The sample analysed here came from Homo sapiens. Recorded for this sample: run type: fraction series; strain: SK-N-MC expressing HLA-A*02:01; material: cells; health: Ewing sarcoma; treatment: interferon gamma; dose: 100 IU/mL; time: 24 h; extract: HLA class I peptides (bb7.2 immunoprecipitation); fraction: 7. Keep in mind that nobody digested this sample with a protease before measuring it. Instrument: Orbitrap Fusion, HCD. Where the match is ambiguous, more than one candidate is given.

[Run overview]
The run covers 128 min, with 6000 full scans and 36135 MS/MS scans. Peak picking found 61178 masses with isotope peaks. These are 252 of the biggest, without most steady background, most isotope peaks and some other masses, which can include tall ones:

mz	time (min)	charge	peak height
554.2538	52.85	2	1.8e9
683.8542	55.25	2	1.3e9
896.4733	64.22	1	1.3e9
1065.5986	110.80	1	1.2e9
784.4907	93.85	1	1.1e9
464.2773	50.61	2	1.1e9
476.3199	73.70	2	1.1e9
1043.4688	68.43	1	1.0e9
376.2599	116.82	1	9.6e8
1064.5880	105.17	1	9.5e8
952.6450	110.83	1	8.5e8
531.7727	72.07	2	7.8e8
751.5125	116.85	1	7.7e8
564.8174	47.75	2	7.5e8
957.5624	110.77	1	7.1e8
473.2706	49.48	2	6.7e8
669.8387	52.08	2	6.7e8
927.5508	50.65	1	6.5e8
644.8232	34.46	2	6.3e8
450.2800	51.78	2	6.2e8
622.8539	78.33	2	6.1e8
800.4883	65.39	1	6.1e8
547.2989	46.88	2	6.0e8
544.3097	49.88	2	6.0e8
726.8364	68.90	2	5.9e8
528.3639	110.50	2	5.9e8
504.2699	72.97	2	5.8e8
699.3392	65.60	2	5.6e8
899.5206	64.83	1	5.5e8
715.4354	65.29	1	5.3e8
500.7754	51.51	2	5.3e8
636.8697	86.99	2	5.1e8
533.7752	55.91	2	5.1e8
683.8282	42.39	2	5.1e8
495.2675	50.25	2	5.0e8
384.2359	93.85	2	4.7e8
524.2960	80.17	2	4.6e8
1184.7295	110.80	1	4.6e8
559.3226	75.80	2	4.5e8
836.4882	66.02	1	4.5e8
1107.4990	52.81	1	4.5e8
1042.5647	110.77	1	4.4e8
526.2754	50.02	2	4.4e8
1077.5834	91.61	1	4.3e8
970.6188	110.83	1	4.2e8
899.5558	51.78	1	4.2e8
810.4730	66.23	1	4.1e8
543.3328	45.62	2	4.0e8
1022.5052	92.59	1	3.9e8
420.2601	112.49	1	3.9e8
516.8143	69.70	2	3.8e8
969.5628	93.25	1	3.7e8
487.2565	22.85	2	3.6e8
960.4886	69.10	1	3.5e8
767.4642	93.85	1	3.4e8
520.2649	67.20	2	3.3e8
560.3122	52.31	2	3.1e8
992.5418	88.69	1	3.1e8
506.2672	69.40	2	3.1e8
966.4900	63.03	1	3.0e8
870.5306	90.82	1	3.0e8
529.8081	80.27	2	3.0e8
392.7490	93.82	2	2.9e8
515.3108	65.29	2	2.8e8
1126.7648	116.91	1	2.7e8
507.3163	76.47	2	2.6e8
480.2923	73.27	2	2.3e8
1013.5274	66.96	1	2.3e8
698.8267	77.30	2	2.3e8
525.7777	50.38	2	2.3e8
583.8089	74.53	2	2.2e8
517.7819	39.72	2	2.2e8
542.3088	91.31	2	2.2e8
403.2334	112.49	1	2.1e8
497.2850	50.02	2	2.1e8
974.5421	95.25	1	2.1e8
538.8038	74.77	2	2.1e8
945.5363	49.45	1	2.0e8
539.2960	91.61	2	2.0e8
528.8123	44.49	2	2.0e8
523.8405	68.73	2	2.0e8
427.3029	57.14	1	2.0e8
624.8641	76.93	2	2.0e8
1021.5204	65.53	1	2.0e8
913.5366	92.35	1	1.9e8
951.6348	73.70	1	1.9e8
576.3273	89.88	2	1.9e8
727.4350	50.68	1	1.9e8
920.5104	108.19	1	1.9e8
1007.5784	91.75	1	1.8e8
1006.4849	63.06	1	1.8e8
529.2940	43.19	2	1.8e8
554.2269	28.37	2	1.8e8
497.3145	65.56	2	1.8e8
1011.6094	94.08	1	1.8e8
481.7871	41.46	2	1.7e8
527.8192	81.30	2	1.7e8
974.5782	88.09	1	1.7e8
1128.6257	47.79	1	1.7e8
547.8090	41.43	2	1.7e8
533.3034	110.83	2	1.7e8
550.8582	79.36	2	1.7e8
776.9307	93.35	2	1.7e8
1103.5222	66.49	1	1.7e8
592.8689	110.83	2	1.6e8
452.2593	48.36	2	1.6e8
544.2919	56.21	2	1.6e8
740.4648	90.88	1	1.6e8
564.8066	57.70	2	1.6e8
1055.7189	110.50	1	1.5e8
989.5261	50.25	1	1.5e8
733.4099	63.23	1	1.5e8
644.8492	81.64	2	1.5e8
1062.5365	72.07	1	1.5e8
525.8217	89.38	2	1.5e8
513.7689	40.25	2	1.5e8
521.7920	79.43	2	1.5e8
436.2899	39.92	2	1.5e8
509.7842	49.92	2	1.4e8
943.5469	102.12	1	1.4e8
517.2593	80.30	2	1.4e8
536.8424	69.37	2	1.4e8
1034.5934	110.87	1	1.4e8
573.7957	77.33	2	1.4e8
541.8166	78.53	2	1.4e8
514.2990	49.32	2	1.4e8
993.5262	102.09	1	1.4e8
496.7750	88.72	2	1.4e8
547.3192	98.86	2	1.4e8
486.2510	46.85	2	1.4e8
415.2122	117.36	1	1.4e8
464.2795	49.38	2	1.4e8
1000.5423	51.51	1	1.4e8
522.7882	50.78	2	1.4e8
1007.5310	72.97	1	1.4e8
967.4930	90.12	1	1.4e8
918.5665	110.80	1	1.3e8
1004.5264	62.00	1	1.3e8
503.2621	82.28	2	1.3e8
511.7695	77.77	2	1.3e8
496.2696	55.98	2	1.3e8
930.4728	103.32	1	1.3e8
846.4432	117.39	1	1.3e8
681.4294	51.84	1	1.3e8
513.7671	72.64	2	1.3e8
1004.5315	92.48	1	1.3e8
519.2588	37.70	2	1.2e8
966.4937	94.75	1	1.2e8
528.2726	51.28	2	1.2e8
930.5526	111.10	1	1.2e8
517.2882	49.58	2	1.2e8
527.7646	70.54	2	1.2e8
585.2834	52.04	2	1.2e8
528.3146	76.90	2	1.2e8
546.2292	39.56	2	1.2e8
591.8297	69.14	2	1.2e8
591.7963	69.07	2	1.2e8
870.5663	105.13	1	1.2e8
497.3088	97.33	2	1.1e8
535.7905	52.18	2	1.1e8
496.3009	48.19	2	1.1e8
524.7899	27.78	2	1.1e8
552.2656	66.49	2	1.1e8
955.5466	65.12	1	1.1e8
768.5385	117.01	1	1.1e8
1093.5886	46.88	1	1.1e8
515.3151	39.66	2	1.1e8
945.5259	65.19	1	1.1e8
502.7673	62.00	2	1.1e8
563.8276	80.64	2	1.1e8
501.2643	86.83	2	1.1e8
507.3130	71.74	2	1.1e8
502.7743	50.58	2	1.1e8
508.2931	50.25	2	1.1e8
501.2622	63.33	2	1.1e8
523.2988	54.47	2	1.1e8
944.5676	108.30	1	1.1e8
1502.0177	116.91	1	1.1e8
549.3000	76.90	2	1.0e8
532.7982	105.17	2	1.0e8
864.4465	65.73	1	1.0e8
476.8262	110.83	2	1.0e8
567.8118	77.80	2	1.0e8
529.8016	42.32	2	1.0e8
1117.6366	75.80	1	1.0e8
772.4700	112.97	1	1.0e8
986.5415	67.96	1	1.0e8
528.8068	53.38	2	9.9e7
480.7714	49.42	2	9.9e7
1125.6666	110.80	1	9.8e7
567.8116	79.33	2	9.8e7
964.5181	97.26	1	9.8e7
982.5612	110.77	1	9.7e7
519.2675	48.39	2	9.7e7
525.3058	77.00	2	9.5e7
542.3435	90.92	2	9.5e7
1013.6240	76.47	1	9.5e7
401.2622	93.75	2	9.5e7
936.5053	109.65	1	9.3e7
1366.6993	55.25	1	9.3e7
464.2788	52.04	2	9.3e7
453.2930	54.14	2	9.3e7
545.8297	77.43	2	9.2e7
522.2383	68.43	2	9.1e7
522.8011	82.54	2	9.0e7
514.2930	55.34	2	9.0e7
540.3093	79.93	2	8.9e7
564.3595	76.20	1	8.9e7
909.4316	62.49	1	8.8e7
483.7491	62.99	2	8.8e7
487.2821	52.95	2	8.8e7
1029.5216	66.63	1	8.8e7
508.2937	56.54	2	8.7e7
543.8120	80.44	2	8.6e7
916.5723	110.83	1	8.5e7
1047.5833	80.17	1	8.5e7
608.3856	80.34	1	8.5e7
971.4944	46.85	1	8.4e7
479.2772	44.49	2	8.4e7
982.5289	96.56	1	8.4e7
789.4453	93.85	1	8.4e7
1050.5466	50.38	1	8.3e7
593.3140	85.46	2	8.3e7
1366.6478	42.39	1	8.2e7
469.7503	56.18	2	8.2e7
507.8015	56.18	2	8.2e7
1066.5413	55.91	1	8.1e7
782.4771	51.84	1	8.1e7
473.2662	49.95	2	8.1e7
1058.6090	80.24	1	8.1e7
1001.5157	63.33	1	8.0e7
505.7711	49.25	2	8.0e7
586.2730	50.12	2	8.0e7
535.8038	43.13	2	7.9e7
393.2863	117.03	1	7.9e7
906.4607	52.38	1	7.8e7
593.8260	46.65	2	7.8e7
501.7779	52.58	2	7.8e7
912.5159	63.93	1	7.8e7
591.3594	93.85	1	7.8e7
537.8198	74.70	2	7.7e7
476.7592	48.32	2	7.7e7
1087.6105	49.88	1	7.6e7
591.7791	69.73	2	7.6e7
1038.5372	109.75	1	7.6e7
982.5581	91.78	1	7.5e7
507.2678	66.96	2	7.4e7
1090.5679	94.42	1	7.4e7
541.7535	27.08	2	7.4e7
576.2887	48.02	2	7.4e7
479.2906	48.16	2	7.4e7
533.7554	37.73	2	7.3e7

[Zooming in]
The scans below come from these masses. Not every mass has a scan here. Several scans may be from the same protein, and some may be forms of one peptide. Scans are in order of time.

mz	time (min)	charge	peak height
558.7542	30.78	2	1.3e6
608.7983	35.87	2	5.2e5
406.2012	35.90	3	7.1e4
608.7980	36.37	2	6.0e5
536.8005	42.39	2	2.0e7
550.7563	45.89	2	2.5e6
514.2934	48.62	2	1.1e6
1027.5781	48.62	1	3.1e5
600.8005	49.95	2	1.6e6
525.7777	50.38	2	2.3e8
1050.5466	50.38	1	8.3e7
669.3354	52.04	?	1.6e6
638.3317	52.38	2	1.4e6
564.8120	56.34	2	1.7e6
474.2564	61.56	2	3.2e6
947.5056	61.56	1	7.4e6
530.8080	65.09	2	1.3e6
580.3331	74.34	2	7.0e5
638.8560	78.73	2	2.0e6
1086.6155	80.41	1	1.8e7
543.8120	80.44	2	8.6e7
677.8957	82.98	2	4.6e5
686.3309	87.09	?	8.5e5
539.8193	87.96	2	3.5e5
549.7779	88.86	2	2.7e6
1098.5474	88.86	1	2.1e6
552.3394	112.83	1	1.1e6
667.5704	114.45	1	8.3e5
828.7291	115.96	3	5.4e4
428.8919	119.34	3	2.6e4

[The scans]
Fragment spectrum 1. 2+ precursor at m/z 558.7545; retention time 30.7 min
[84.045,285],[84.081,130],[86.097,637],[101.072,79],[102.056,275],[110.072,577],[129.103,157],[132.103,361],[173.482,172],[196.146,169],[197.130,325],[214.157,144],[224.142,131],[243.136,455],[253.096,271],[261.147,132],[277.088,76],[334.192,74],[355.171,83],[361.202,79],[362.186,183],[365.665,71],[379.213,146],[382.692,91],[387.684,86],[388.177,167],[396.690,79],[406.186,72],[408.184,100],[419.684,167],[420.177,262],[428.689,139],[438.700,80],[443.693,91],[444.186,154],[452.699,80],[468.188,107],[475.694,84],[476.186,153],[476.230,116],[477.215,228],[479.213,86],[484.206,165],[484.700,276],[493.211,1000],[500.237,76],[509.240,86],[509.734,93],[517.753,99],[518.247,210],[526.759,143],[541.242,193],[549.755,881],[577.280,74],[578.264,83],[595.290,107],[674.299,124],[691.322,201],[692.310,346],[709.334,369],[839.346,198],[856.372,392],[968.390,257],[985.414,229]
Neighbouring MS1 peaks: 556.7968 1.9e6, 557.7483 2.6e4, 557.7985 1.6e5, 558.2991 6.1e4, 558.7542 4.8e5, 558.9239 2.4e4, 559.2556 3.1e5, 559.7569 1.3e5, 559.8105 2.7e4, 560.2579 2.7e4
Call: QLHDTNM[Oxidation]EL (99%)
From: Protein phosphatase 1 regulatory subunit 12A (PPP1R12A, O14974)
Annotated peaks:
Imm-E-H2O: 84.045
Imm-L/I: 86.097
a1: 101.072
Imm-E: 102.056
Imm-H: 110.072
y1: 132.103
a2: 214.157
b2-H2O: 224.142
y2-H2O: 243.136
internal-HD: 253.096
y2: 261.147
internal-M[Oxidation]E: 277.088
b6²⁺: 355.171
b3-H2O: 361.202
b3-NH3: 362.186
b3: 379.213
y3: 408.184
b7-H2O²⁺: 419.684
b7-NH3²⁺: 420.177
b7²⁺: 428.689
internal-HDTN: 468.188
b4-H2O: 476.230
b4-NH3: 477.215
b8-H2O²⁺: 484.206
b8-NH3²⁺: 484.700
b8²⁺: 493.211
p-CH4SO²⁺: 526.759
p-H2O²⁺: 549.755
b5-H2O: 577.280
b5-NH3: 578.264
b5: 595.290
b6-H2O: 691.322
b6-NH3: 692.310
b6: 709.334
b7-NH3: 839.346
b7: 856.372
b8-NH3: 968.390
b8: 985.414

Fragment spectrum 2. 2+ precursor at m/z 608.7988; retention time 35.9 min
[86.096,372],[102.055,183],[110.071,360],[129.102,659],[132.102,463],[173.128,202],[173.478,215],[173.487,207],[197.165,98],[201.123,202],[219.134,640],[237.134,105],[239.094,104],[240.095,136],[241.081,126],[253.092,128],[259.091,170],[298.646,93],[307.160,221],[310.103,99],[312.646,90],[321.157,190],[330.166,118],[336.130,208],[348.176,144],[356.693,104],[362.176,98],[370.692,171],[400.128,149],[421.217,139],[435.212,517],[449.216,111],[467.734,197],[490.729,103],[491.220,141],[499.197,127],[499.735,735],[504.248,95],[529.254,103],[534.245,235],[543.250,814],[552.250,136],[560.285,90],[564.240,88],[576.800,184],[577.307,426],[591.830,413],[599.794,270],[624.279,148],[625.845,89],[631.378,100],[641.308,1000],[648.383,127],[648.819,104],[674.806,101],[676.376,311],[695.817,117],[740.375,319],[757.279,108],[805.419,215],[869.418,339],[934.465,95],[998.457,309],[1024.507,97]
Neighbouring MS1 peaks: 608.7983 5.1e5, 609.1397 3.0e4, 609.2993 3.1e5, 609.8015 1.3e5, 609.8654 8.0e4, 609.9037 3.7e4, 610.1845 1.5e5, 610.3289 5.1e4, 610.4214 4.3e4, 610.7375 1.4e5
Call: KIM[Oxidation]DHVEESL (99%)
From: Integrator complex assembly factor BRAT1 (BRAT1, Q6PJG6)
Annotated peaks:
Imm-L/I: 86.096
Imm-E: 102.055
Imm-H: 110.071
y1: 132.102
y2-H2O: 201.123
y2: 219.134
internal-HV: 237.134
internal-EE-H2O: 241.081
internal-DH: 253.092
internal-EE: 259.091
b5-NH3²⁺: 312.646
b5²⁺: 321.157
y3-H2O: 330.166
y3: 348.176
b6-NH3²⁺: 362.176
b6²⁺: 370.692
internal-M[Oxidation]DH: 400.128
b7²⁺: 435.212
b8-H2O²⁺: 490.729
b8-NH3²⁺: 491.220
internal-M[Oxidation]DHV: 499.197
b8²⁺: 499.735
b4: 504.248
b9-H2O²⁺: 534.245
b9²⁺: 543.250
p-CH4SO²⁺: 576.800
b5-CH4SO: 577.307
p-H2O²⁺: 599.794
b5-NH3: 624.279
b5: 641.308
b6-CH4SO: 676.376
b6: 740.375
b7-CH4SO: 805.419
b7: 869.418
b8-CH4SO: 934.465
b8: 998.457

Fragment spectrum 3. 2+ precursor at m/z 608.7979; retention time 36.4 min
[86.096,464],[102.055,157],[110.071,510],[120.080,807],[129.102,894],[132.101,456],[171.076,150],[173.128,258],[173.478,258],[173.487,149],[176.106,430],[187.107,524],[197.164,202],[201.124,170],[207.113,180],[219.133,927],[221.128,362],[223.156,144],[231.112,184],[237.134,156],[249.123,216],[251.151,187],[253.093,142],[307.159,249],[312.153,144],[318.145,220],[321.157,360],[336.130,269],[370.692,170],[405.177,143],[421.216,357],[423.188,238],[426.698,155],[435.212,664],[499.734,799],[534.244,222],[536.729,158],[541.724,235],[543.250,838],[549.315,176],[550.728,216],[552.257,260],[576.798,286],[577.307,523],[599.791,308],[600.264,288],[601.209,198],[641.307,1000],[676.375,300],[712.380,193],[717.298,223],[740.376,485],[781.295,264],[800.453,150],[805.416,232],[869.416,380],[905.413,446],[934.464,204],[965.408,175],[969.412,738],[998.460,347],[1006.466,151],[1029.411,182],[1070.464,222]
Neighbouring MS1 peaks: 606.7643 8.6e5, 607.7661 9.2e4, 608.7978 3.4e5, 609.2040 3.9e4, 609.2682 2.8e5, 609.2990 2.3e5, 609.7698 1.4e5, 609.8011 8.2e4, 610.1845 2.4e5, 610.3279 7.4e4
The same precursor as scan 2 and at about the same time. Shared peaks include that scan's b6²⁺, b7, b7²⁺, b8, b8²⁺, b9²⁺, y1 and y2.
Call: KIM[Oxidation]DHVEESL (99%)
From: Integrator complex assembly factor BRAT1 (BRAT1, Q6PJG6)
Annotated peaks:
Imm-L/I: 86.096
Imm-E: 102.055
Imm-H: 110.071
y1: 132.101
y2-H2O: 201.124
y2: 219.133
internal-HV: 237.134
internal-DH: 253.093
b5-H2O²⁺: 312.153
b5²⁺: 321.157
b6²⁺: 370.692
b7-NH3²⁺: 426.698
b7²⁺: 435.212
b8²⁺: 499.734
b9-H2O²⁺: 534.244
b9²⁺: 543.250
p-CH4SO²⁺: 576.798
b5-CH4SO: 577.307
p-H2O²⁺: 599.791
b5: 641.307
b6-CH4SO: 676.375
a6: 712.380
b6: 740.376
b7-CH4SO: 805.416
b7: 869.416
b8-CH4SO: 934.464
b8: 998.460

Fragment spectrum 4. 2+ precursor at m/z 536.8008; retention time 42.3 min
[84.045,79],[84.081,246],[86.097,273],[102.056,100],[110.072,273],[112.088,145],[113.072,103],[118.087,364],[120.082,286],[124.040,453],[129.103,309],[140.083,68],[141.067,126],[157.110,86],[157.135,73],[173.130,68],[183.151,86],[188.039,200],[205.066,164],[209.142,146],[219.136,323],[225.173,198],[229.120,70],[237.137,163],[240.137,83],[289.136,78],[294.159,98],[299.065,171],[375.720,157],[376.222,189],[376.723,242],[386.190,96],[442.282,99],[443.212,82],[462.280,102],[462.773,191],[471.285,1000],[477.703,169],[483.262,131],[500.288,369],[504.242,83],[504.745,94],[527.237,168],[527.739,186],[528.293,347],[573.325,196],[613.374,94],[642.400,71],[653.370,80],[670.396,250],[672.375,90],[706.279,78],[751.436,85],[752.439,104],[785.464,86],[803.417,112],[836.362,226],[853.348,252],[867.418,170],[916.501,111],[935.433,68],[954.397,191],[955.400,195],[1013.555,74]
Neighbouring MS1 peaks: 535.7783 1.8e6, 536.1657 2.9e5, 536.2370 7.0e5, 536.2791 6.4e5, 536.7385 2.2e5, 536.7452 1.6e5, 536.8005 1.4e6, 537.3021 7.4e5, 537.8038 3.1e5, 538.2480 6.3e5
Call: RLTEIGPRM (99%)
From: Suppressor of SWI4 1 homolog (PPAN, Q9NQ55)
Annotated peaks:
Imm-E-H2O: 84.045
Imm-L/I: 86.097
Imm-E: 102.056
Imm-R-NH3: 112.088
y2-NH3: 289.136
y3-NH3: 386.190
y4-NH3: 443.212
b8²⁺: 462.280
b4-NH3: 483.262
b4: 500.288
p-NH3²⁺: 528.293
y5: 573.325
b5: 613.374
a6: 642.400
b6-NH3: 653.370
b6: 670.396
y7: 803.417
y8: 916.501
Likely interfering peptide: GM[Oxidation]DEKEFTV (2+, m/z 536.24): y1 118.087, b2 205.066, y2 219.136, b6 706.279, b7 853.348, y7 867.418, b8 954.397

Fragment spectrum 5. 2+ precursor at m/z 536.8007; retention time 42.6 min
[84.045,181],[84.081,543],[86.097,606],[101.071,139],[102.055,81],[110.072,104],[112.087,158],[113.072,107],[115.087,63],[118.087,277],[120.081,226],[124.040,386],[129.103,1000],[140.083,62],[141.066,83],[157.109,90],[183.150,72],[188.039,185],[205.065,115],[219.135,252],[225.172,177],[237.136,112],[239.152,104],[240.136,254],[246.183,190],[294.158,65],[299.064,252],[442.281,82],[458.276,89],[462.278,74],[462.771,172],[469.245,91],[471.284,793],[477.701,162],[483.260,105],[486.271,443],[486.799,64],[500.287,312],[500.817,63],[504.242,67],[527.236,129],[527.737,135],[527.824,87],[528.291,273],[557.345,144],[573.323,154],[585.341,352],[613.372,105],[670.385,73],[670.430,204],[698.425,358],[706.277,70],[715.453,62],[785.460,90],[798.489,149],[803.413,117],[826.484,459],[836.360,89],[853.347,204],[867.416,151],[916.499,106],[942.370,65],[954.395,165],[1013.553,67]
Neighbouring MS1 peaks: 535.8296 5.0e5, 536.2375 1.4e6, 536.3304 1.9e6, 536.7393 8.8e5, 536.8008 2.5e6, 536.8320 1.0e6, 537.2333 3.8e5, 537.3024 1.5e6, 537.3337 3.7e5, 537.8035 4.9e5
Same precursor as scan 4 and at about the same time. Shared peaks include scan 4's b4, b5, b8²⁺, y5, y7 and y8.
Call: RLTEIGPRM (99%)
From: Suppressor of SWI4 1 homolog (PPAN, Q9NQ55)
Annotated peaks:
Imm-E-H2O: 84.045
Imm-L/I: 86.097
Imm-E: 102.055
Imm-R-NH3: 112.087
b8²⁺: 462.278
b4-NH3: 483.260
b4: 500.287
p-NH3²⁺: 528.291
y5: 573.323
b5: 613.372
y7: 803.413
y8: 916.499
Likely interfering peptide: GM[Oxidation]DEKEFTV (2+, m/z 536.24): y1 118.087, b2 205.065, y2 219.135, b6 706.277, b7 853.347, y7 867.416, b8 954.395

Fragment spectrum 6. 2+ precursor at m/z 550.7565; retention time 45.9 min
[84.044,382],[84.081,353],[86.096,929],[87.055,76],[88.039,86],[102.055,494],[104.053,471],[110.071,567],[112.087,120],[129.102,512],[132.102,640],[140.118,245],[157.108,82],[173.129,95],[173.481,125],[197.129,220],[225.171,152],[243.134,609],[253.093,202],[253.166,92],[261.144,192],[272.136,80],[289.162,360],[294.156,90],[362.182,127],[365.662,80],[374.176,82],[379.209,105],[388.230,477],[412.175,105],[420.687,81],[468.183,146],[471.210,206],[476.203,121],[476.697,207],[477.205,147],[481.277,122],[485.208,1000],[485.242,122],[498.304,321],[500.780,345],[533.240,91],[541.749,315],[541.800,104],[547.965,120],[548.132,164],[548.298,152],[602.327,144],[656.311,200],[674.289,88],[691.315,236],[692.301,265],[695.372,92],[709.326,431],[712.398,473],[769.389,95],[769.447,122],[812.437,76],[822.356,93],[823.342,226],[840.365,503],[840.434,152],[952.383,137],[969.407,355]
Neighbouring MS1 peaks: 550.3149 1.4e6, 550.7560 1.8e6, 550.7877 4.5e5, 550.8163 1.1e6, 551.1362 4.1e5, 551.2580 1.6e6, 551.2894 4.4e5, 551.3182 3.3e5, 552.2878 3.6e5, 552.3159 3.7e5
Relative to scan 1, this peptide measures about 16.00 Da lighter. Shared peaks include scan 1's b3, b6, y1 and y2. Shifted by that mass, divided by the ion's charge: scan 1's b7 to 840.365, b7²⁺ to 420.687, b8 to 969.407, b8²⁺ to 485.208.
Call: QLHDTNMEL (95%)
From: Protein phosphatase 1 regulatory subunit 12A (PPP1R12A, O14974)
Annotated peaks:
Imm-E-H2O: 84.044
Imm-L/I: 86.096
Imm-N: 87.055
Imm-D: 88.039
Imm-E: 102.055
Imm-M: 104.053
Imm-H: 110.071
y1: 132.102
y2-H2O: 243.134
internal-HD: 253.093
y2: 261.144
b3-NH3: 362.182
y3-H2O: 374.176
b3: 379.209
b7-NH3²⁺: 412.175
b7²⁺: 420.687
internal-HDTN: 468.183
b8-H2O²⁺: 476.203
b8-NH3²⁺: 476.697
b4-NH3: 477.205
b8²⁺: 485.208
p-H2O²⁺: 541.749
b6-H2O: 691.315
b6-NH3: 692.301
b6: 709.326
b7-H2O: 822.356
b7-NH3: 823.342
b7: 840.365
b8-NH3: 952.383
b8: 969.407
Likely interfering peptide: RLLDVDNRV (2+, m/z 550.31): y3 388.230, b4 498.304, y5 602.327, b6 712.398

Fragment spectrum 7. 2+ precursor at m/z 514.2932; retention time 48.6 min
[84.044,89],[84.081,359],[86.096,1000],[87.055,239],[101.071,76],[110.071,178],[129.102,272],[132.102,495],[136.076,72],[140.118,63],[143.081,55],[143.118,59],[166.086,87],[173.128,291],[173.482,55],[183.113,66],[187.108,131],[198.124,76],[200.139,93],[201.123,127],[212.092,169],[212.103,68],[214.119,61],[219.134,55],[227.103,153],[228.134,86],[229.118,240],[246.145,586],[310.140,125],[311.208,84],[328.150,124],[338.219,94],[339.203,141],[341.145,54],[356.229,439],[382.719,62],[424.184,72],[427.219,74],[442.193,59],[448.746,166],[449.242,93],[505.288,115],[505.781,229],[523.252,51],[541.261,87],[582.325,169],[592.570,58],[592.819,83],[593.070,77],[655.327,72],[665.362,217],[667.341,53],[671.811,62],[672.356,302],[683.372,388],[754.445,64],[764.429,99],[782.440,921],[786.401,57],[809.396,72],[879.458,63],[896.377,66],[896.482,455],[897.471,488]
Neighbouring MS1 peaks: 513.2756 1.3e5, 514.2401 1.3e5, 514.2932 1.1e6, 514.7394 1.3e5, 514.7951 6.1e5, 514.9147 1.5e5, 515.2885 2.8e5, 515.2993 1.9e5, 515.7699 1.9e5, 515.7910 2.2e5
Call: KINPETVNL (99%)
From: Protein CIP2A (CIP2A, Q8TCG1)
Annotated peaks:
Imm-E-H2O: 84.044
Imm-K-NH3: 84.081
Imm-L/I: 86.096
Imm-N: 87.055
y1: 132.102
internal-TV-CO: 173.128
internal-TV-H2O: 183.113
internal-TV: 201.123
internal-NP: 212.103
internal-VN: 214.119
internal-PE: 227.103
y2-H2O: 228.134
y2-NH3: 229.118
y2: 246.145
internal-PET-H2O: 310.140
internal-PET: 328.150
b3-H2O: 338.219
b3-NH3: 339.203
internal-NPE: 341.145
b3: 356.229
b7-H2O²⁺: 382.719
internal-PETV: 427.219
internal-NPET: 442.193
b8²⁺: 448.746
p-H2O²⁺: 505.288
p-NH3²⁺: 505.781
internal-PETVN: 541.261
b5: 582.325
y6-NH3: 655.327
b6-H2O: 665.362
y6: 672.356
b6: 683.372
a7: 754.445
b7-H2O: 764.429
b7: 782.440
y7: 786.401
b8-NH3: 879.458
b8: 896.482

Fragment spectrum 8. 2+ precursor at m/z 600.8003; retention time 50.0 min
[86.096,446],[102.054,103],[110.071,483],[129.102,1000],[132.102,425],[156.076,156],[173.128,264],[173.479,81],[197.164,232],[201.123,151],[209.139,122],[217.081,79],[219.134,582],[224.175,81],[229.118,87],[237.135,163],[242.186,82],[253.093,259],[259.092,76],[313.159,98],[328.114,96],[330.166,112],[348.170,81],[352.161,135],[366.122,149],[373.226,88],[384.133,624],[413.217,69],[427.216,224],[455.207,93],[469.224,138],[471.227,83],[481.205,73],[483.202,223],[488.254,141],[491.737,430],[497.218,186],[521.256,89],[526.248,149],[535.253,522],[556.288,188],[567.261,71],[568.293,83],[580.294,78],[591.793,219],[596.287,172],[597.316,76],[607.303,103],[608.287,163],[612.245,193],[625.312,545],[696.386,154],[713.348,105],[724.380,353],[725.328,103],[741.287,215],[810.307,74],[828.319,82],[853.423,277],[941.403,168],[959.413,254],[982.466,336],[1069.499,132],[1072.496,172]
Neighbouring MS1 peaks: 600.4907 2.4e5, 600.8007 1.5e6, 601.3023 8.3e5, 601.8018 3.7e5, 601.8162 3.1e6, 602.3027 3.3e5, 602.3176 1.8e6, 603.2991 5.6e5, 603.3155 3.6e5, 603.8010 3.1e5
Compared with scan 3, this peptide measures about 16.00 Da lighter. Shared peaks include that scan's y1 and y2. Moved by the same mass, divided by the ion's charge: scan 3's b5 to 625.312, b5²⁺ to 313.159, b6 to 724.380, b7 to 853.423, b7²⁺ to 427.216.
Call: KIMDHVEESL (99%)
From: Integrator complex assembly factor BRAT1 (BRAT1, Q6PJG6)
Annotated peaks:
Imm-L/I: 86.096
Imm-E: 102.054
Imm-H: 110.071
y1: 132.102
y2-H2O: 201.123
internal-HV-CO: 209.139
internal-ES: 217.081
y2: 219.134
b2-H2O: 224.175
internal-VE: 229.118
internal-HV: 237.135
b2: 242.186
internal-DH: 253.093
internal-EE: 259.092
b5²⁺: 313.159
y3-H2O: 330.166
internal-DHV: 352.161
b3: 373.226
internal-MDH: 384.133
b7²⁺: 427.216
b4-NH3: 471.227
internal-DHVE: 481.205
internal-MDHV: 483.202
b4: 488.254
b8²⁺: 491.737
internal-IMDH: 497.218
b9-H2O²⁺: 526.248
b9²⁺: 535.253
p-H2O²⁺: 591.793
a5: 597.316
b5-H2O: 607.303
b5-NH3: 608.287
b5: 625.312
a6: 696.386
y6: 713.348
b6: 724.380
b7: 853.423
y8-H2O: 941.403
y8: 959.413
b8: 982.466
b9: 1069.499
y9: 1072.496

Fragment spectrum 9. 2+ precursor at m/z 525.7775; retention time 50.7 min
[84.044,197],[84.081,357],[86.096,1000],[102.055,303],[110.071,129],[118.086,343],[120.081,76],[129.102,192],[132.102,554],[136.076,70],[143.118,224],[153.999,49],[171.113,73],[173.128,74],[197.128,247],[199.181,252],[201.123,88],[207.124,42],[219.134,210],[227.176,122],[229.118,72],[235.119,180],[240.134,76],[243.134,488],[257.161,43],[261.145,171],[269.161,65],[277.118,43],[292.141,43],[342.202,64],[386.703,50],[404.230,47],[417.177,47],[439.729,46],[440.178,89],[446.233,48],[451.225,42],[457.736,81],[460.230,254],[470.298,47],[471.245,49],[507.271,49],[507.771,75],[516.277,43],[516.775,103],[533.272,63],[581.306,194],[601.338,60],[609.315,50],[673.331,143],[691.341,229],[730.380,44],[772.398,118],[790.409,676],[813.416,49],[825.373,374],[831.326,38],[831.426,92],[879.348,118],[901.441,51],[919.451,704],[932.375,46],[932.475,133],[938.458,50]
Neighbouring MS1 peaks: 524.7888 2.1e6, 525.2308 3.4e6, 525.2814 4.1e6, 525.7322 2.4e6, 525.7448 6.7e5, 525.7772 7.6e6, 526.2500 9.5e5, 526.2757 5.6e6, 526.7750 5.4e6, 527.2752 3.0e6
Call: KQFEGTVEI (99%)
From: Breast cancer type 2 susceptibility protein (BRCA2, P51587)
Annotated peaks:
Imm-E-H2O: 84.044
Imm-K-NH3: 84.081
Imm-L/I: 86.096
Imm-E: 102.055
Imm-F: 120.081
y1: 132.102
internal-TV-CO: 173.128
internal-TV: 201.123
internal-VE: 229.118
b2-NH3: 240.134
y2-H2O: 243.134
b2: 257.161
y2: 261.145
internal-FE: 277.118
y3-H2O: 342.202
b7-H2O²⁺: 386.703
b3: 404.230
b8-H2O²⁺: 451.225
b8²⁺: 460.230
p-H2O²⁺: 516.775
b4: 533.272
b6-H2O: 673.331
b6: 691.341
b7-H2O: 772.398
b7: 790.409
b8-H2O: 901.441
b8: 919.451
Likely interfering peptide: LLDEPTNHL (2+, m/z 526.28): b2 227.176, y2 269.161, b4 471.245, y5 581.306, y7 825.373, y8 938.458

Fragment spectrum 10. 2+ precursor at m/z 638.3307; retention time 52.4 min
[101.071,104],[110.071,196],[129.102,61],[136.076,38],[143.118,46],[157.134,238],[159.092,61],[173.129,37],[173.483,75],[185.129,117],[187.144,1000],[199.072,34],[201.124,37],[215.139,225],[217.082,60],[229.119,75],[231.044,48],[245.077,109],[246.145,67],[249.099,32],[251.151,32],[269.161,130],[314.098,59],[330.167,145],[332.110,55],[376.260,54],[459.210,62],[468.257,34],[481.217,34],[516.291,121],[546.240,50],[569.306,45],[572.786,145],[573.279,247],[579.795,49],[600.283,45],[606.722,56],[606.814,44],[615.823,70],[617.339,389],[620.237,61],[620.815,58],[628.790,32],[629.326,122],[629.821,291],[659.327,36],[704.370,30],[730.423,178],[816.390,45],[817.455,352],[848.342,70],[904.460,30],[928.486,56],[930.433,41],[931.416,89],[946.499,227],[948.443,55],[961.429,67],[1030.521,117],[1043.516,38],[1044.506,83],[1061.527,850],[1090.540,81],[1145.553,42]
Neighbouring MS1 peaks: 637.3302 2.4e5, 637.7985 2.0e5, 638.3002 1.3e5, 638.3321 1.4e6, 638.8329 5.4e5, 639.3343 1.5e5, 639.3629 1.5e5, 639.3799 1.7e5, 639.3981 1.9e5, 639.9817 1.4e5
Call: TLDESLTNRNL (99%)
From: N-alpha-acetyltransferase 15, NatA auxiliary subunit (NAA15, Q9BXJ9)
Annotated peaks:
internal-SL-CO: 173.129
a2: 187.144
internal-ES-H2O: 199.072
internal-SL: 201.124
b2: 215.139
internal-ES: 217.082
y2-NH3: 229.119
internal-DE: 245.077
y2: 246.145
internal-DES-H2O: 314.098
b3: 330.167
internal-DES: 332.110
b4: 459.210
y4: 516.291
b5: 546.240
b10²⁺: 572.786
y5: 617.339
p-H2O²⁺: 629.326
p-NH3²⁺: 629.821
b6: 659.327
y6: 730.423
y7: 817.455
y8-H2O: 928.486
y8: 946.499
b9: 1030.521
y9-H2O: 1043.516
y9-NH3: 1044.506
y9: 1061.527

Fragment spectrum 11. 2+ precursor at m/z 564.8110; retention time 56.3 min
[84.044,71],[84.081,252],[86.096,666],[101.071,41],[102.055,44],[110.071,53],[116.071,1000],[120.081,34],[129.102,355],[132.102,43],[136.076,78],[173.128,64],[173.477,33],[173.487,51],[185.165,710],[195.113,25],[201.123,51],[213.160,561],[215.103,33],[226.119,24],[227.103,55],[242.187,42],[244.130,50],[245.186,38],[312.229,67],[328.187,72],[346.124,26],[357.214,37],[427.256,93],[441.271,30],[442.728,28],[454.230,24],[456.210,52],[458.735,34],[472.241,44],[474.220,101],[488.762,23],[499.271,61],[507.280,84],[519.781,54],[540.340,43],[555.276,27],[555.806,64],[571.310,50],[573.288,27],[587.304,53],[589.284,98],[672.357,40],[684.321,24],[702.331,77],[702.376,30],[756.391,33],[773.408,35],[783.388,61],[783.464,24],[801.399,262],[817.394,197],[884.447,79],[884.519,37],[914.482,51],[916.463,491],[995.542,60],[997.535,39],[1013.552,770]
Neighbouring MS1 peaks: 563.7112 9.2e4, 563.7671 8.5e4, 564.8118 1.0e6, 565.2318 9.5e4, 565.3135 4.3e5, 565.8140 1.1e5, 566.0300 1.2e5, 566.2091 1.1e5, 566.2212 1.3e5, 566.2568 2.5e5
Call: VLVDIKDTEP (99%)
From: T-complex protein 1 subunit epsilon (CCT5, P48643)
Annotated peaks:
Imm-E-H2O: 84.044
Imm-K-NH3: 84.081
Imm-L/I: 86.096
Imm-E: 102.055
y1: 116.071
a2: 185.165
b2: 213.160
internal-VD: 215.103
y2-H2O: 227.103
internal-IK: 242.187
internal-KD: 244.130
b3: 312.229
internal-LVD: 328.187
internal-DTE: 346.124
internal-DIK: 357.214
b4: 427.256
internal-LVDI: 441.271
y8²⁺: 458.735
internal-DIKD: 472.241
internal-KDTE: 474.220
b9²⁺: 507.280
b5: 540.340
p-H2O²⁺: 555.806
y5: 589.284
b7: 783.464
y7: 817.394
y8: 916.463
b9-H2O: 995.542
b9: 1013.552

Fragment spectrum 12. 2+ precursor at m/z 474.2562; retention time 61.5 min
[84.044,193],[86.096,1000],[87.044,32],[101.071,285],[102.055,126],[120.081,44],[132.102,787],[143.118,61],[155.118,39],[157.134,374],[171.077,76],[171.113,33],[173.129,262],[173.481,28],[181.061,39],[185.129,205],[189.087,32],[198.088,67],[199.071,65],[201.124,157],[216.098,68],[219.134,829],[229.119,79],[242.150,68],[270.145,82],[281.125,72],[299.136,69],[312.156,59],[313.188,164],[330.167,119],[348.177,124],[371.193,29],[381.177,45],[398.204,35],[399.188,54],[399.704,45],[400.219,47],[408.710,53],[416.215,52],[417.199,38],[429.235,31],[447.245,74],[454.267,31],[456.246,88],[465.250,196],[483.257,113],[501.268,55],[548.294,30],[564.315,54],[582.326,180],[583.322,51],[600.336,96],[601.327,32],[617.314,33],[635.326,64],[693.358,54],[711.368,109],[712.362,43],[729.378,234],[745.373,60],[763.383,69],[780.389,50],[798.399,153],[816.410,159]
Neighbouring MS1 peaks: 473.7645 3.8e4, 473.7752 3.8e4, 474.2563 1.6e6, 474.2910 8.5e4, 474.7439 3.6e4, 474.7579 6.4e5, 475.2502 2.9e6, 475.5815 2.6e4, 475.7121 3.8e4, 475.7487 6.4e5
Call: ALQSTVESL (99%)
From: Zinc finger and BTB domain-containing protein 6 (ZBTB6, Q15916)
Annotated peaks:
Imm-E-H2O: 84.044
Imm-L/I: 86.096
Imm-Q: 101.071
Imm-E: 102.055
y1: 132.102
a2: 157.134
internal-ST-H2O: 171.077
b2: 185.129
internal-ST: 189.087
internal-QS-H2O: 198.088
y2-H2O: 201.124
internal-QS: 216.098
y2: 219.134
internal-VE: 229.119
internal-LQ: 242.150
b3: 313.188
y3-H2O: 330.167
y3: 348.177
b4: 400.219
internal-QSTV: 416.215
internal-STVE: 417.199
y4-H2O: 429.235
y4: 447.245
p-H2O²⁺: 465.250
b5-H2O: 483.257
b5: 501.268
y5: 548.294
b6-H2O: 582.326
b6: 600.336
y6-H2O: 617.314
y6: 635.326
b7-H2O: 711.368
b7: 729.378
y7-H2O: 745.373
y7: 763.383
b8-H2O: 798.399
b8: 816.410

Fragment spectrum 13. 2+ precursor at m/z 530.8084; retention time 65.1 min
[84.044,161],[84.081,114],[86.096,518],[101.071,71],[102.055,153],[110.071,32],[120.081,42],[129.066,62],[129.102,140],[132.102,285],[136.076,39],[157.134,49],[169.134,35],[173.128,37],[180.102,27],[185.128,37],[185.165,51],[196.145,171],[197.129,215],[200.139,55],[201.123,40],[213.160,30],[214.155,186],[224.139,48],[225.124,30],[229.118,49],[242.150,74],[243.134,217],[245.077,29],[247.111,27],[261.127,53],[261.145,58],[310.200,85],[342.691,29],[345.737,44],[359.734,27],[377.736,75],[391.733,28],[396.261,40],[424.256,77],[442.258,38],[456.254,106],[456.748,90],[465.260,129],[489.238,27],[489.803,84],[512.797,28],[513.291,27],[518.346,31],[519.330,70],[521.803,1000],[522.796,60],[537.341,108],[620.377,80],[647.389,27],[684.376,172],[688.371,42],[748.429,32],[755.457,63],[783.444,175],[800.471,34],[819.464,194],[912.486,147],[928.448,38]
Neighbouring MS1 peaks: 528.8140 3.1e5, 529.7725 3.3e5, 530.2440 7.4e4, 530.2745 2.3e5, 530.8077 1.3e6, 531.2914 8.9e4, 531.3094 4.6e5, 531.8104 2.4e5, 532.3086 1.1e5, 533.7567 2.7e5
Call: QIAKLM[Oxidation]VEL (99%)
From: T-complex protein 1 subunit epsilon (CCT5, P48643)
Annotated peaks:
Imm-E-H2O: 84.044
Imm-K-NH3: 84.081
Imm-L/I: 86.096
a1: 101.071
Imm-E: 102.055
y1: 132.102
internal-IA-CO: 157.134
internal-IA: 185.128
internal-AK: 200.139
internal-VE-CO: 201.123
a2: 214.155
b2-H2O: 224.139
b2-NH3: 225.124
internal-VE: 229.118
b2: 242.150
y2-H2O: 243.134
internal-M[Oxidation]V: 247.111
internal-LM[Oxidation]: 261.127
y2: 261.145
b6-NH3²⁺: 342.691
b7-H2O²⁺: 391.733
b4-NH3: 424.256
b8-H2O²⁺: 456.254
b8-NH3²⁺: 456.748
b8²⁺: 465.260
y4-H2O: 489.238
p-H2O²⁺: 521.803
b5-NH3: 537.341
b6-NH3: 684.376
y6: 748.429
b7-NH3: 783.444
b7: 800.471
y7: 819.464
b8-NH3: 912.486

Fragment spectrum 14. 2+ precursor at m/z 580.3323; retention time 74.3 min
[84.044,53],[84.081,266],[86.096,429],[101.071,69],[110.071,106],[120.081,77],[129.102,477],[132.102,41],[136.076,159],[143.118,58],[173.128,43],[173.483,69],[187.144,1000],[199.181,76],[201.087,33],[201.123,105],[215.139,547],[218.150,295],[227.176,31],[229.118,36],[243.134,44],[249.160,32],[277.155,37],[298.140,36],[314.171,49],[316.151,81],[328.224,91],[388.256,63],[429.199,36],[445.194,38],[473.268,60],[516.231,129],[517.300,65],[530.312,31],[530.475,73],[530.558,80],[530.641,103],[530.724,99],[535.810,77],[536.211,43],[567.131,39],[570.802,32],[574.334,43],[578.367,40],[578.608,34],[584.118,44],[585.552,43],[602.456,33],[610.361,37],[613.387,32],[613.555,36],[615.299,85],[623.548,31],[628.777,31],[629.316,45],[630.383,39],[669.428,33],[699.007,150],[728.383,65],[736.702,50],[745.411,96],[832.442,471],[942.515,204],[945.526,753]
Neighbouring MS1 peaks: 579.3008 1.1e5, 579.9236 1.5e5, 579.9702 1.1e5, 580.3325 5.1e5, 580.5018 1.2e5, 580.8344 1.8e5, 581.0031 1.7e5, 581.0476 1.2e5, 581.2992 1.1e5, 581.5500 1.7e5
Call: TLISDIEAVKA (99%)
From: Tetraspanin-14 (TSPAN14, Q8NG11)
Annotated peaks:
Imm-E-H2O: 84.044
Imm-K-NH3: 84.081
Imm-L/I: 86.096
a2: 187.144
internal-LI-CO: 199.181
internal-EA: 201.087
y2-NH3: 201.123
b2: 215.139
y2: 218.150
internal-LI: 227.176
internal-DI: 229.118
internal-IE: 243.134
internal-ISD-H2O: 298.140
internal-IEA: 314.171
internal-ISD: 316.151
b3: 328.224
y4: 388.256
internal-DIEA: 429.199
internal-SDIE: 445.194
y9²⁺: 473.268
y5: 517.300
b10²⁺: 535.810
y6: 630.383
y7-NH3: 728.383
y7: 745.411
y8: 832.442
b9: 942.515
y9: 945.526

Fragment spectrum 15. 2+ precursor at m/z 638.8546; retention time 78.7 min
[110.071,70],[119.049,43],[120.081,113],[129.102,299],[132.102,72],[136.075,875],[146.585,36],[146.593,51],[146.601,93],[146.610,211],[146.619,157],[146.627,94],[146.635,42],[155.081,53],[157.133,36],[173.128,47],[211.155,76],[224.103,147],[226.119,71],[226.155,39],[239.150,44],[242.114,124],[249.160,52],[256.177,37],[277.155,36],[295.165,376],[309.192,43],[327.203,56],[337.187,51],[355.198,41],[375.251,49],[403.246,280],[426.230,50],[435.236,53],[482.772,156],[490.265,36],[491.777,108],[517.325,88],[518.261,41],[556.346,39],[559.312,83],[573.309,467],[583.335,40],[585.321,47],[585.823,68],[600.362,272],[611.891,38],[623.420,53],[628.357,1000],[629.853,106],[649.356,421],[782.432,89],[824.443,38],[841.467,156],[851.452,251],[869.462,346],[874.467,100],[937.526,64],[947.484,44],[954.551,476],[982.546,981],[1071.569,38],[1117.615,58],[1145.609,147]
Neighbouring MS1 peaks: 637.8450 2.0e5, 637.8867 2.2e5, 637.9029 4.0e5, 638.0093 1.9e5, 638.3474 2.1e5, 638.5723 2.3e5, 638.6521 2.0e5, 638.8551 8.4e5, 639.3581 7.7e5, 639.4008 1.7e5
Call: RVFPQPGSLYL (99%)
From: Breast cancer type 2 susceptibility protein (BRCA2, P51587)
Annotated peaks:
Imm-F: 120.081
y1: 132.102
Imm-Y: 136.075
internal-PG: 155.081
internal-PGS-H2O: 224.103
internal-PQ: 226.119
b2-NH3: 239.150
internal-PGS: 242.114
b2: 256.177
y2-H2O: 277.155
y2: 295.165
internal-PGSL: 355.198
a3: 375.251
b3: 403.246
b8-H2O²⁺: 426.230
b8²⁺: 435.236
b9-H2O²⁺: 482.772
b9²⁺: 491.777
internal-PGSLY: 518.261
b10²⁺: 573.309
a5: 600.362
b5: 628.357
p-H2O²⁺: 629.853
y6: 649.356
b7: 782.432
a8: 841.467
b8-H2O: 851.452
b8: 869.462
y8: 874.467
a9: 954.551
b9: 982.546
a10: 1117.615
b10: 1145.609

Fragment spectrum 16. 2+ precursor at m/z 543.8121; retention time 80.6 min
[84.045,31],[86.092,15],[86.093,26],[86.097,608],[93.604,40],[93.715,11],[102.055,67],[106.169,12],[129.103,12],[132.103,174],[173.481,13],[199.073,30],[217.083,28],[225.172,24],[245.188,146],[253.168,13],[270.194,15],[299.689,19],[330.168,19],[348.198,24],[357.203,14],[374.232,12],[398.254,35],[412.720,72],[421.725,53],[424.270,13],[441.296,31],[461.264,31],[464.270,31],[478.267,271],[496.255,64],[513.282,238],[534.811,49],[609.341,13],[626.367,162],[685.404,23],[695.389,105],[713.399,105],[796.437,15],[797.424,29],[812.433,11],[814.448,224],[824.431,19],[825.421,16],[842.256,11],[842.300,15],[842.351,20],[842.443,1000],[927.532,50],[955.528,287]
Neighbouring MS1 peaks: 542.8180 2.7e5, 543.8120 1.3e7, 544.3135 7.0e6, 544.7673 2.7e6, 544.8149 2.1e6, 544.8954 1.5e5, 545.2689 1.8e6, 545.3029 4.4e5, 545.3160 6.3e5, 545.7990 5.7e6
Call: RLQDISELL (90%); alternatively RLDQLSEII (5%)
From: Suppressor of SWI4 1 homolog (PPAN, Q9NQ55)
Annotated peaks under the best match:
Imm-E-H2O: 84.045
Imm-L/I: 86.097
Imm-E: 102.055
y1: 132.103
internal-SE-H2O: 199.073
internal-SE: 217.083
y2: 245.188
b2-NH3: 253.168
b2: 270.194
internal-ISE: 330.168
b6-H2O²⁺: 348.198
b6²⁺: 357.203
y3: 374.232
b3: 398.254
b7-H2O²⁺: 412.720
b7²⁺: 421.725
y4: 461.264
b8²⁺: 478.267
b4-NH3: 496.255
b4: 513.282
p-H2O²⁺: 534.811
b5-NH3: 609.341
b5: 626.367
a6: 685.404
b6-H2O: 695.389
b6: 713.399
a7: 814.448
b7-H2O: 824.431
b7-NH3: 825.421
b7: 842.443
a8: 927.532
b8: 955.528

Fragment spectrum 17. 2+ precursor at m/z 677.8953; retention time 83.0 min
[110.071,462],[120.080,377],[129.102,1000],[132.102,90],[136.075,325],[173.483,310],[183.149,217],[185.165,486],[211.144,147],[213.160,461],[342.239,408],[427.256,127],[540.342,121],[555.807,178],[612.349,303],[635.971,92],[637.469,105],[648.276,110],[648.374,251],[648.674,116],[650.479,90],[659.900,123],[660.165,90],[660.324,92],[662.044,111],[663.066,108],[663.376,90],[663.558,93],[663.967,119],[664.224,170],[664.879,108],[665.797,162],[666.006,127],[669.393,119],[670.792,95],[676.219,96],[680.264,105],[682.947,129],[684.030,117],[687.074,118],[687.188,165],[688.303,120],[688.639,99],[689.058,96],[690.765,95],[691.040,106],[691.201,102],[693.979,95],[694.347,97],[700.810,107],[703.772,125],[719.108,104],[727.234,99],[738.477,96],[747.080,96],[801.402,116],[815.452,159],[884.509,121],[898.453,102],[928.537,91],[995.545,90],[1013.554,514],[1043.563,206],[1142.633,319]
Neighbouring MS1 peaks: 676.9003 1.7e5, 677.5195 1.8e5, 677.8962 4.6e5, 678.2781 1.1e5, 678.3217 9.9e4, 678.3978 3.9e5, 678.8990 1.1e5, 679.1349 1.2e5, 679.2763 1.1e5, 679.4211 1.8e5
Against scan 11, this peptide measures about 226.17 Da heavier. Shared peaks include that scan's b2, b4, b5 and b9. Shifted by that mass: that scan's y1 to 342.239 (y3 here), y5 to 815.452 (y7 here), y7 to 1043.563 (y9 here), y8 to 1142.633 (y10 here).
Call: VLVDIKDTEPLI (99%)
From: T-complex protein 1 subunit epsilon (CCT5, P48643)
Annotated peaks:
y1: 132.102
a2: 185.165
b2: 213.160
y3: 342.239
b4: 427.256
b5: 540.342
b10²⁺: 555.807
b11²⁺: 612.349
y7: 815.452
b8: 884.509
y8: 928.537
b9-H2O: 995.545
b9: 1013.554
y9: 1043.563
y10: 1142.633

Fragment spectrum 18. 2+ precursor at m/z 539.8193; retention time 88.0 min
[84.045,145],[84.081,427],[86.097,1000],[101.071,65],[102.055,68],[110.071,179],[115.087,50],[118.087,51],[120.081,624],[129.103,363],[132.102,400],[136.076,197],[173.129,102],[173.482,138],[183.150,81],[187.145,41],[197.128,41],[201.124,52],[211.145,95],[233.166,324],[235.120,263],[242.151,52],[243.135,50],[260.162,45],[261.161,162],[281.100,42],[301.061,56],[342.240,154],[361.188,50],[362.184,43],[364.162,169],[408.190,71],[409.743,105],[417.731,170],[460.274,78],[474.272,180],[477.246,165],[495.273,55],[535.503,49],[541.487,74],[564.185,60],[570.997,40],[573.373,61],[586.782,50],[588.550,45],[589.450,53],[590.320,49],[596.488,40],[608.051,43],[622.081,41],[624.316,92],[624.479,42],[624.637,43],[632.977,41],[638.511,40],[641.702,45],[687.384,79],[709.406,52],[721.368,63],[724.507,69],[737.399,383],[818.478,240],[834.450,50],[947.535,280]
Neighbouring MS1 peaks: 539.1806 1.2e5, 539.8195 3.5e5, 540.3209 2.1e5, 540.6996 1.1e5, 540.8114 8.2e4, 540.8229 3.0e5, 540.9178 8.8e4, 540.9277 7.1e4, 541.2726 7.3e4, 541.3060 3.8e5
Call: FLPHELPLL (99%)
From: DNA polymerase theta (POLQ, O75417)
Annotated peaks:
Imm-E-H2O: 84.045
Imm-L/I: 86.097
Imm-E: 102.055
Imm-H: 110.071
Imm-F: 120.081
y1: 132.102
internal-LP-CO: 183.150
internal-LP: 211.145
a2: 233.166
internal-PH: 235.120
internal-EL: 243.135
b2: 261.161
y3: 342.240
internal-PHE: 364.162
y7²⁺: 409.743
b7²⁺: 417.731
b8²⁺: 474.272
internal-LPHE: 477.246
b4: 495.273
b5: 624.316
internal-PHELPL: 687.384
a6: 709.406
b6: 737.399
y7: 818.478
b7: 834.450
b8: 947.535

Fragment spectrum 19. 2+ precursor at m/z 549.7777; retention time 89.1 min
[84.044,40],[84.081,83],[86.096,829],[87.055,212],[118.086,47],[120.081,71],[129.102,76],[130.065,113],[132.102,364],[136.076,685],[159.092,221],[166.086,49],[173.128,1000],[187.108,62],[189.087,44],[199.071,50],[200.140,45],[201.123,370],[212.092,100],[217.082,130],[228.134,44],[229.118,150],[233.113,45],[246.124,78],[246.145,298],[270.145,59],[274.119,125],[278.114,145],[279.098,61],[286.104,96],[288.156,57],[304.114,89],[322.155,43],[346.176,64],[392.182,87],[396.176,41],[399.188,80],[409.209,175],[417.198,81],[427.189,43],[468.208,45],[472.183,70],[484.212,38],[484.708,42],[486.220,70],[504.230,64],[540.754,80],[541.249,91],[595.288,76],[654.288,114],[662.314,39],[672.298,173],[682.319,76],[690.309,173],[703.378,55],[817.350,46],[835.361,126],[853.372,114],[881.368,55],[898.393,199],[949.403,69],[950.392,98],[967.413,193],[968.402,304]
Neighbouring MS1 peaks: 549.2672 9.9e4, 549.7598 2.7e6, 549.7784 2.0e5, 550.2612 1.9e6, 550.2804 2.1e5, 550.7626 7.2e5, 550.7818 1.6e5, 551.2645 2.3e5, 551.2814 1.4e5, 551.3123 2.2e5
Call: SLQQFVYDV (85%)
From: Death-associated protein kinase 1 (DAPK1, P53355)
Annotated peaks:
Imm-Q-NH3: 84.044
Imm-L/I: 86.096
y1: 118.086
Imm-F: 120.081
Imm-Y: 136.076
a2: 173.128
b2: 201.123
y2: 233.113
y3: 396.176
b6: 703.378
Likely interfering peptide: SLSESWYNL (2+, m/z 549.76): y1 132.102, y2 246.145, b3 288.156, y3 409.209, b4 417.198, b5 504.230, y4 595.288, y5 682.319, b6 690.309, b7 853.372, y7 898.393, b8 967.413

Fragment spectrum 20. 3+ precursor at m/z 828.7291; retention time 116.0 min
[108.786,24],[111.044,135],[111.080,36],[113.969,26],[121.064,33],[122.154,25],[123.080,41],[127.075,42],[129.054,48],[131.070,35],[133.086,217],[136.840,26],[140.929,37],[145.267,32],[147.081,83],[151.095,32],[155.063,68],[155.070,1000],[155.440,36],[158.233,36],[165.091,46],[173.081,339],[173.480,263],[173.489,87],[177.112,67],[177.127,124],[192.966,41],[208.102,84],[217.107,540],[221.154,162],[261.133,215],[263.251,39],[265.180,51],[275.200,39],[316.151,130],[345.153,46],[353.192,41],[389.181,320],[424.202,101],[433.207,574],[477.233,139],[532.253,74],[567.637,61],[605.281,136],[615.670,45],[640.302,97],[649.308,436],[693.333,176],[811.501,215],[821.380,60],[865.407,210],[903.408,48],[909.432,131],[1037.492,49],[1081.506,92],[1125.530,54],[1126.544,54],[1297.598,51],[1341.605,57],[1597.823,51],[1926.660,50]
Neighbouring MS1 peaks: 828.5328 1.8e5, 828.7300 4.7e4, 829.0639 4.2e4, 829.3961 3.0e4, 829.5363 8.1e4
Call: none found

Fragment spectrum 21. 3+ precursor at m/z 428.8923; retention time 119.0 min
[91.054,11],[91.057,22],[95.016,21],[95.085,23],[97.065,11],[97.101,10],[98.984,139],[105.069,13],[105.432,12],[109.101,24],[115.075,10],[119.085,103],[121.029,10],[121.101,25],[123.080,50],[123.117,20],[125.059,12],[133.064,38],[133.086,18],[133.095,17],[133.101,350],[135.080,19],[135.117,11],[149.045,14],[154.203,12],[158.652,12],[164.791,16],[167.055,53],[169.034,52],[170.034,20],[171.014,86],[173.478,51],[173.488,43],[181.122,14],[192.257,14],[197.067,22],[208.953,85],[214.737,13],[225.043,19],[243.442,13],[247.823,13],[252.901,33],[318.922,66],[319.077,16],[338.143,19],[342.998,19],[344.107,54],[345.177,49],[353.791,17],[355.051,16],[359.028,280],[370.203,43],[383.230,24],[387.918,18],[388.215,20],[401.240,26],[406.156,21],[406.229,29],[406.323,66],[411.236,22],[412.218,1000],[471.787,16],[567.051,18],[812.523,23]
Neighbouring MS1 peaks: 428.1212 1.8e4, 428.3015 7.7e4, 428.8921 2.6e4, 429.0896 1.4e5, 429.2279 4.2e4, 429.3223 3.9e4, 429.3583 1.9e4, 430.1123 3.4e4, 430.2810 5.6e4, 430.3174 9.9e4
Call: not identified

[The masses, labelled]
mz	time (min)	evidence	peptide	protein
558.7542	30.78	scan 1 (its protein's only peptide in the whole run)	QLHDTNM[Oxidation]EL	PPP1R12A (rests on one peptide)
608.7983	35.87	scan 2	KIM[Oxidation]DHVEESL	BRAT1
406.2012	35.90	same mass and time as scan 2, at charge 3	KIM[Oxidation]DHVEESL	BRAT1
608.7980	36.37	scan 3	KIM[Oxidation]DHVEESL	BRAT1
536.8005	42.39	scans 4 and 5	RLTEIGPRM	PPAN
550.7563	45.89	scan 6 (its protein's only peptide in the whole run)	QLHDTNMEL	PPP1R12A (rests on one peptide)
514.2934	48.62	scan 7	KINPETVNL	CIP2A
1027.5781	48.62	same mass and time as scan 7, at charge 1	KINPETVNL	CIP2A
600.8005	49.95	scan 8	KIMDHVEESL	BRAT1
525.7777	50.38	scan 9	KQFEGTVEI	BRCA2
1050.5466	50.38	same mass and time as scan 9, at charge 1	KQFEGTVEI	BRCA2
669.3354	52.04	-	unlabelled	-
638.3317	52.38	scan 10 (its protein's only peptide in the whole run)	TLDESLTNRNL	NAA15 (rests on one peptide)
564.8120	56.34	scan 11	VLVDIKDTEP	CCT5
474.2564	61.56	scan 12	ALQSTVESL	ZBTB6
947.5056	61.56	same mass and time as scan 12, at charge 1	ALQSTVESL	ZBTB6
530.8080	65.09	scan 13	QIAKLM[Oxidation]VEL	CCT5
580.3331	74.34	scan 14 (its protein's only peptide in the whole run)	TLISDIEAVKA	TSPAN14 (rests on one peptide)
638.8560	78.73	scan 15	RVFPQPGSLYL	BRCA2
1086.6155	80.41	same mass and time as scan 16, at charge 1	RLQDISELL	PPAN
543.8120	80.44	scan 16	RLQDISELL	PPAN
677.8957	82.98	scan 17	VLVDIKDTEPLI	CCT5
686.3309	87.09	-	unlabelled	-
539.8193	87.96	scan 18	FLPHELPLL	POLQ
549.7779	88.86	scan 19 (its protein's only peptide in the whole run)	SLQQFVYDV	DAPK1 (rests on one peptide)
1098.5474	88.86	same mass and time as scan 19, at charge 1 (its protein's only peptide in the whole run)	SLQQFVYDV	DAPK1 (rests on one peptide)
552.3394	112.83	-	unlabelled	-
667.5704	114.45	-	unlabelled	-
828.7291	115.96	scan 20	unlabelled	-
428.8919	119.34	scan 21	unlabelled	-

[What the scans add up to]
- Scans 4, 5 and 16: 2 peptides of Suppressor of SWI4 1 homolog (PPAN, Q9NQ55). These scans cover residues 223-231 and 271-279 of its 473 residues.
- Scans 9 and 15: 2 peptides of Breast cancer type 2 susceptibility protein (BRCA2, P51587). These scans cover residues 1180-1188 and 2502-2512 of its 3418 residues.
- Scans 11, 13 and 17: 3 peptides of T-complex protein 1 subunit epsilon (CCT5, P48643). These scans cover residues 86-94 and 155-166 of its 541 residues.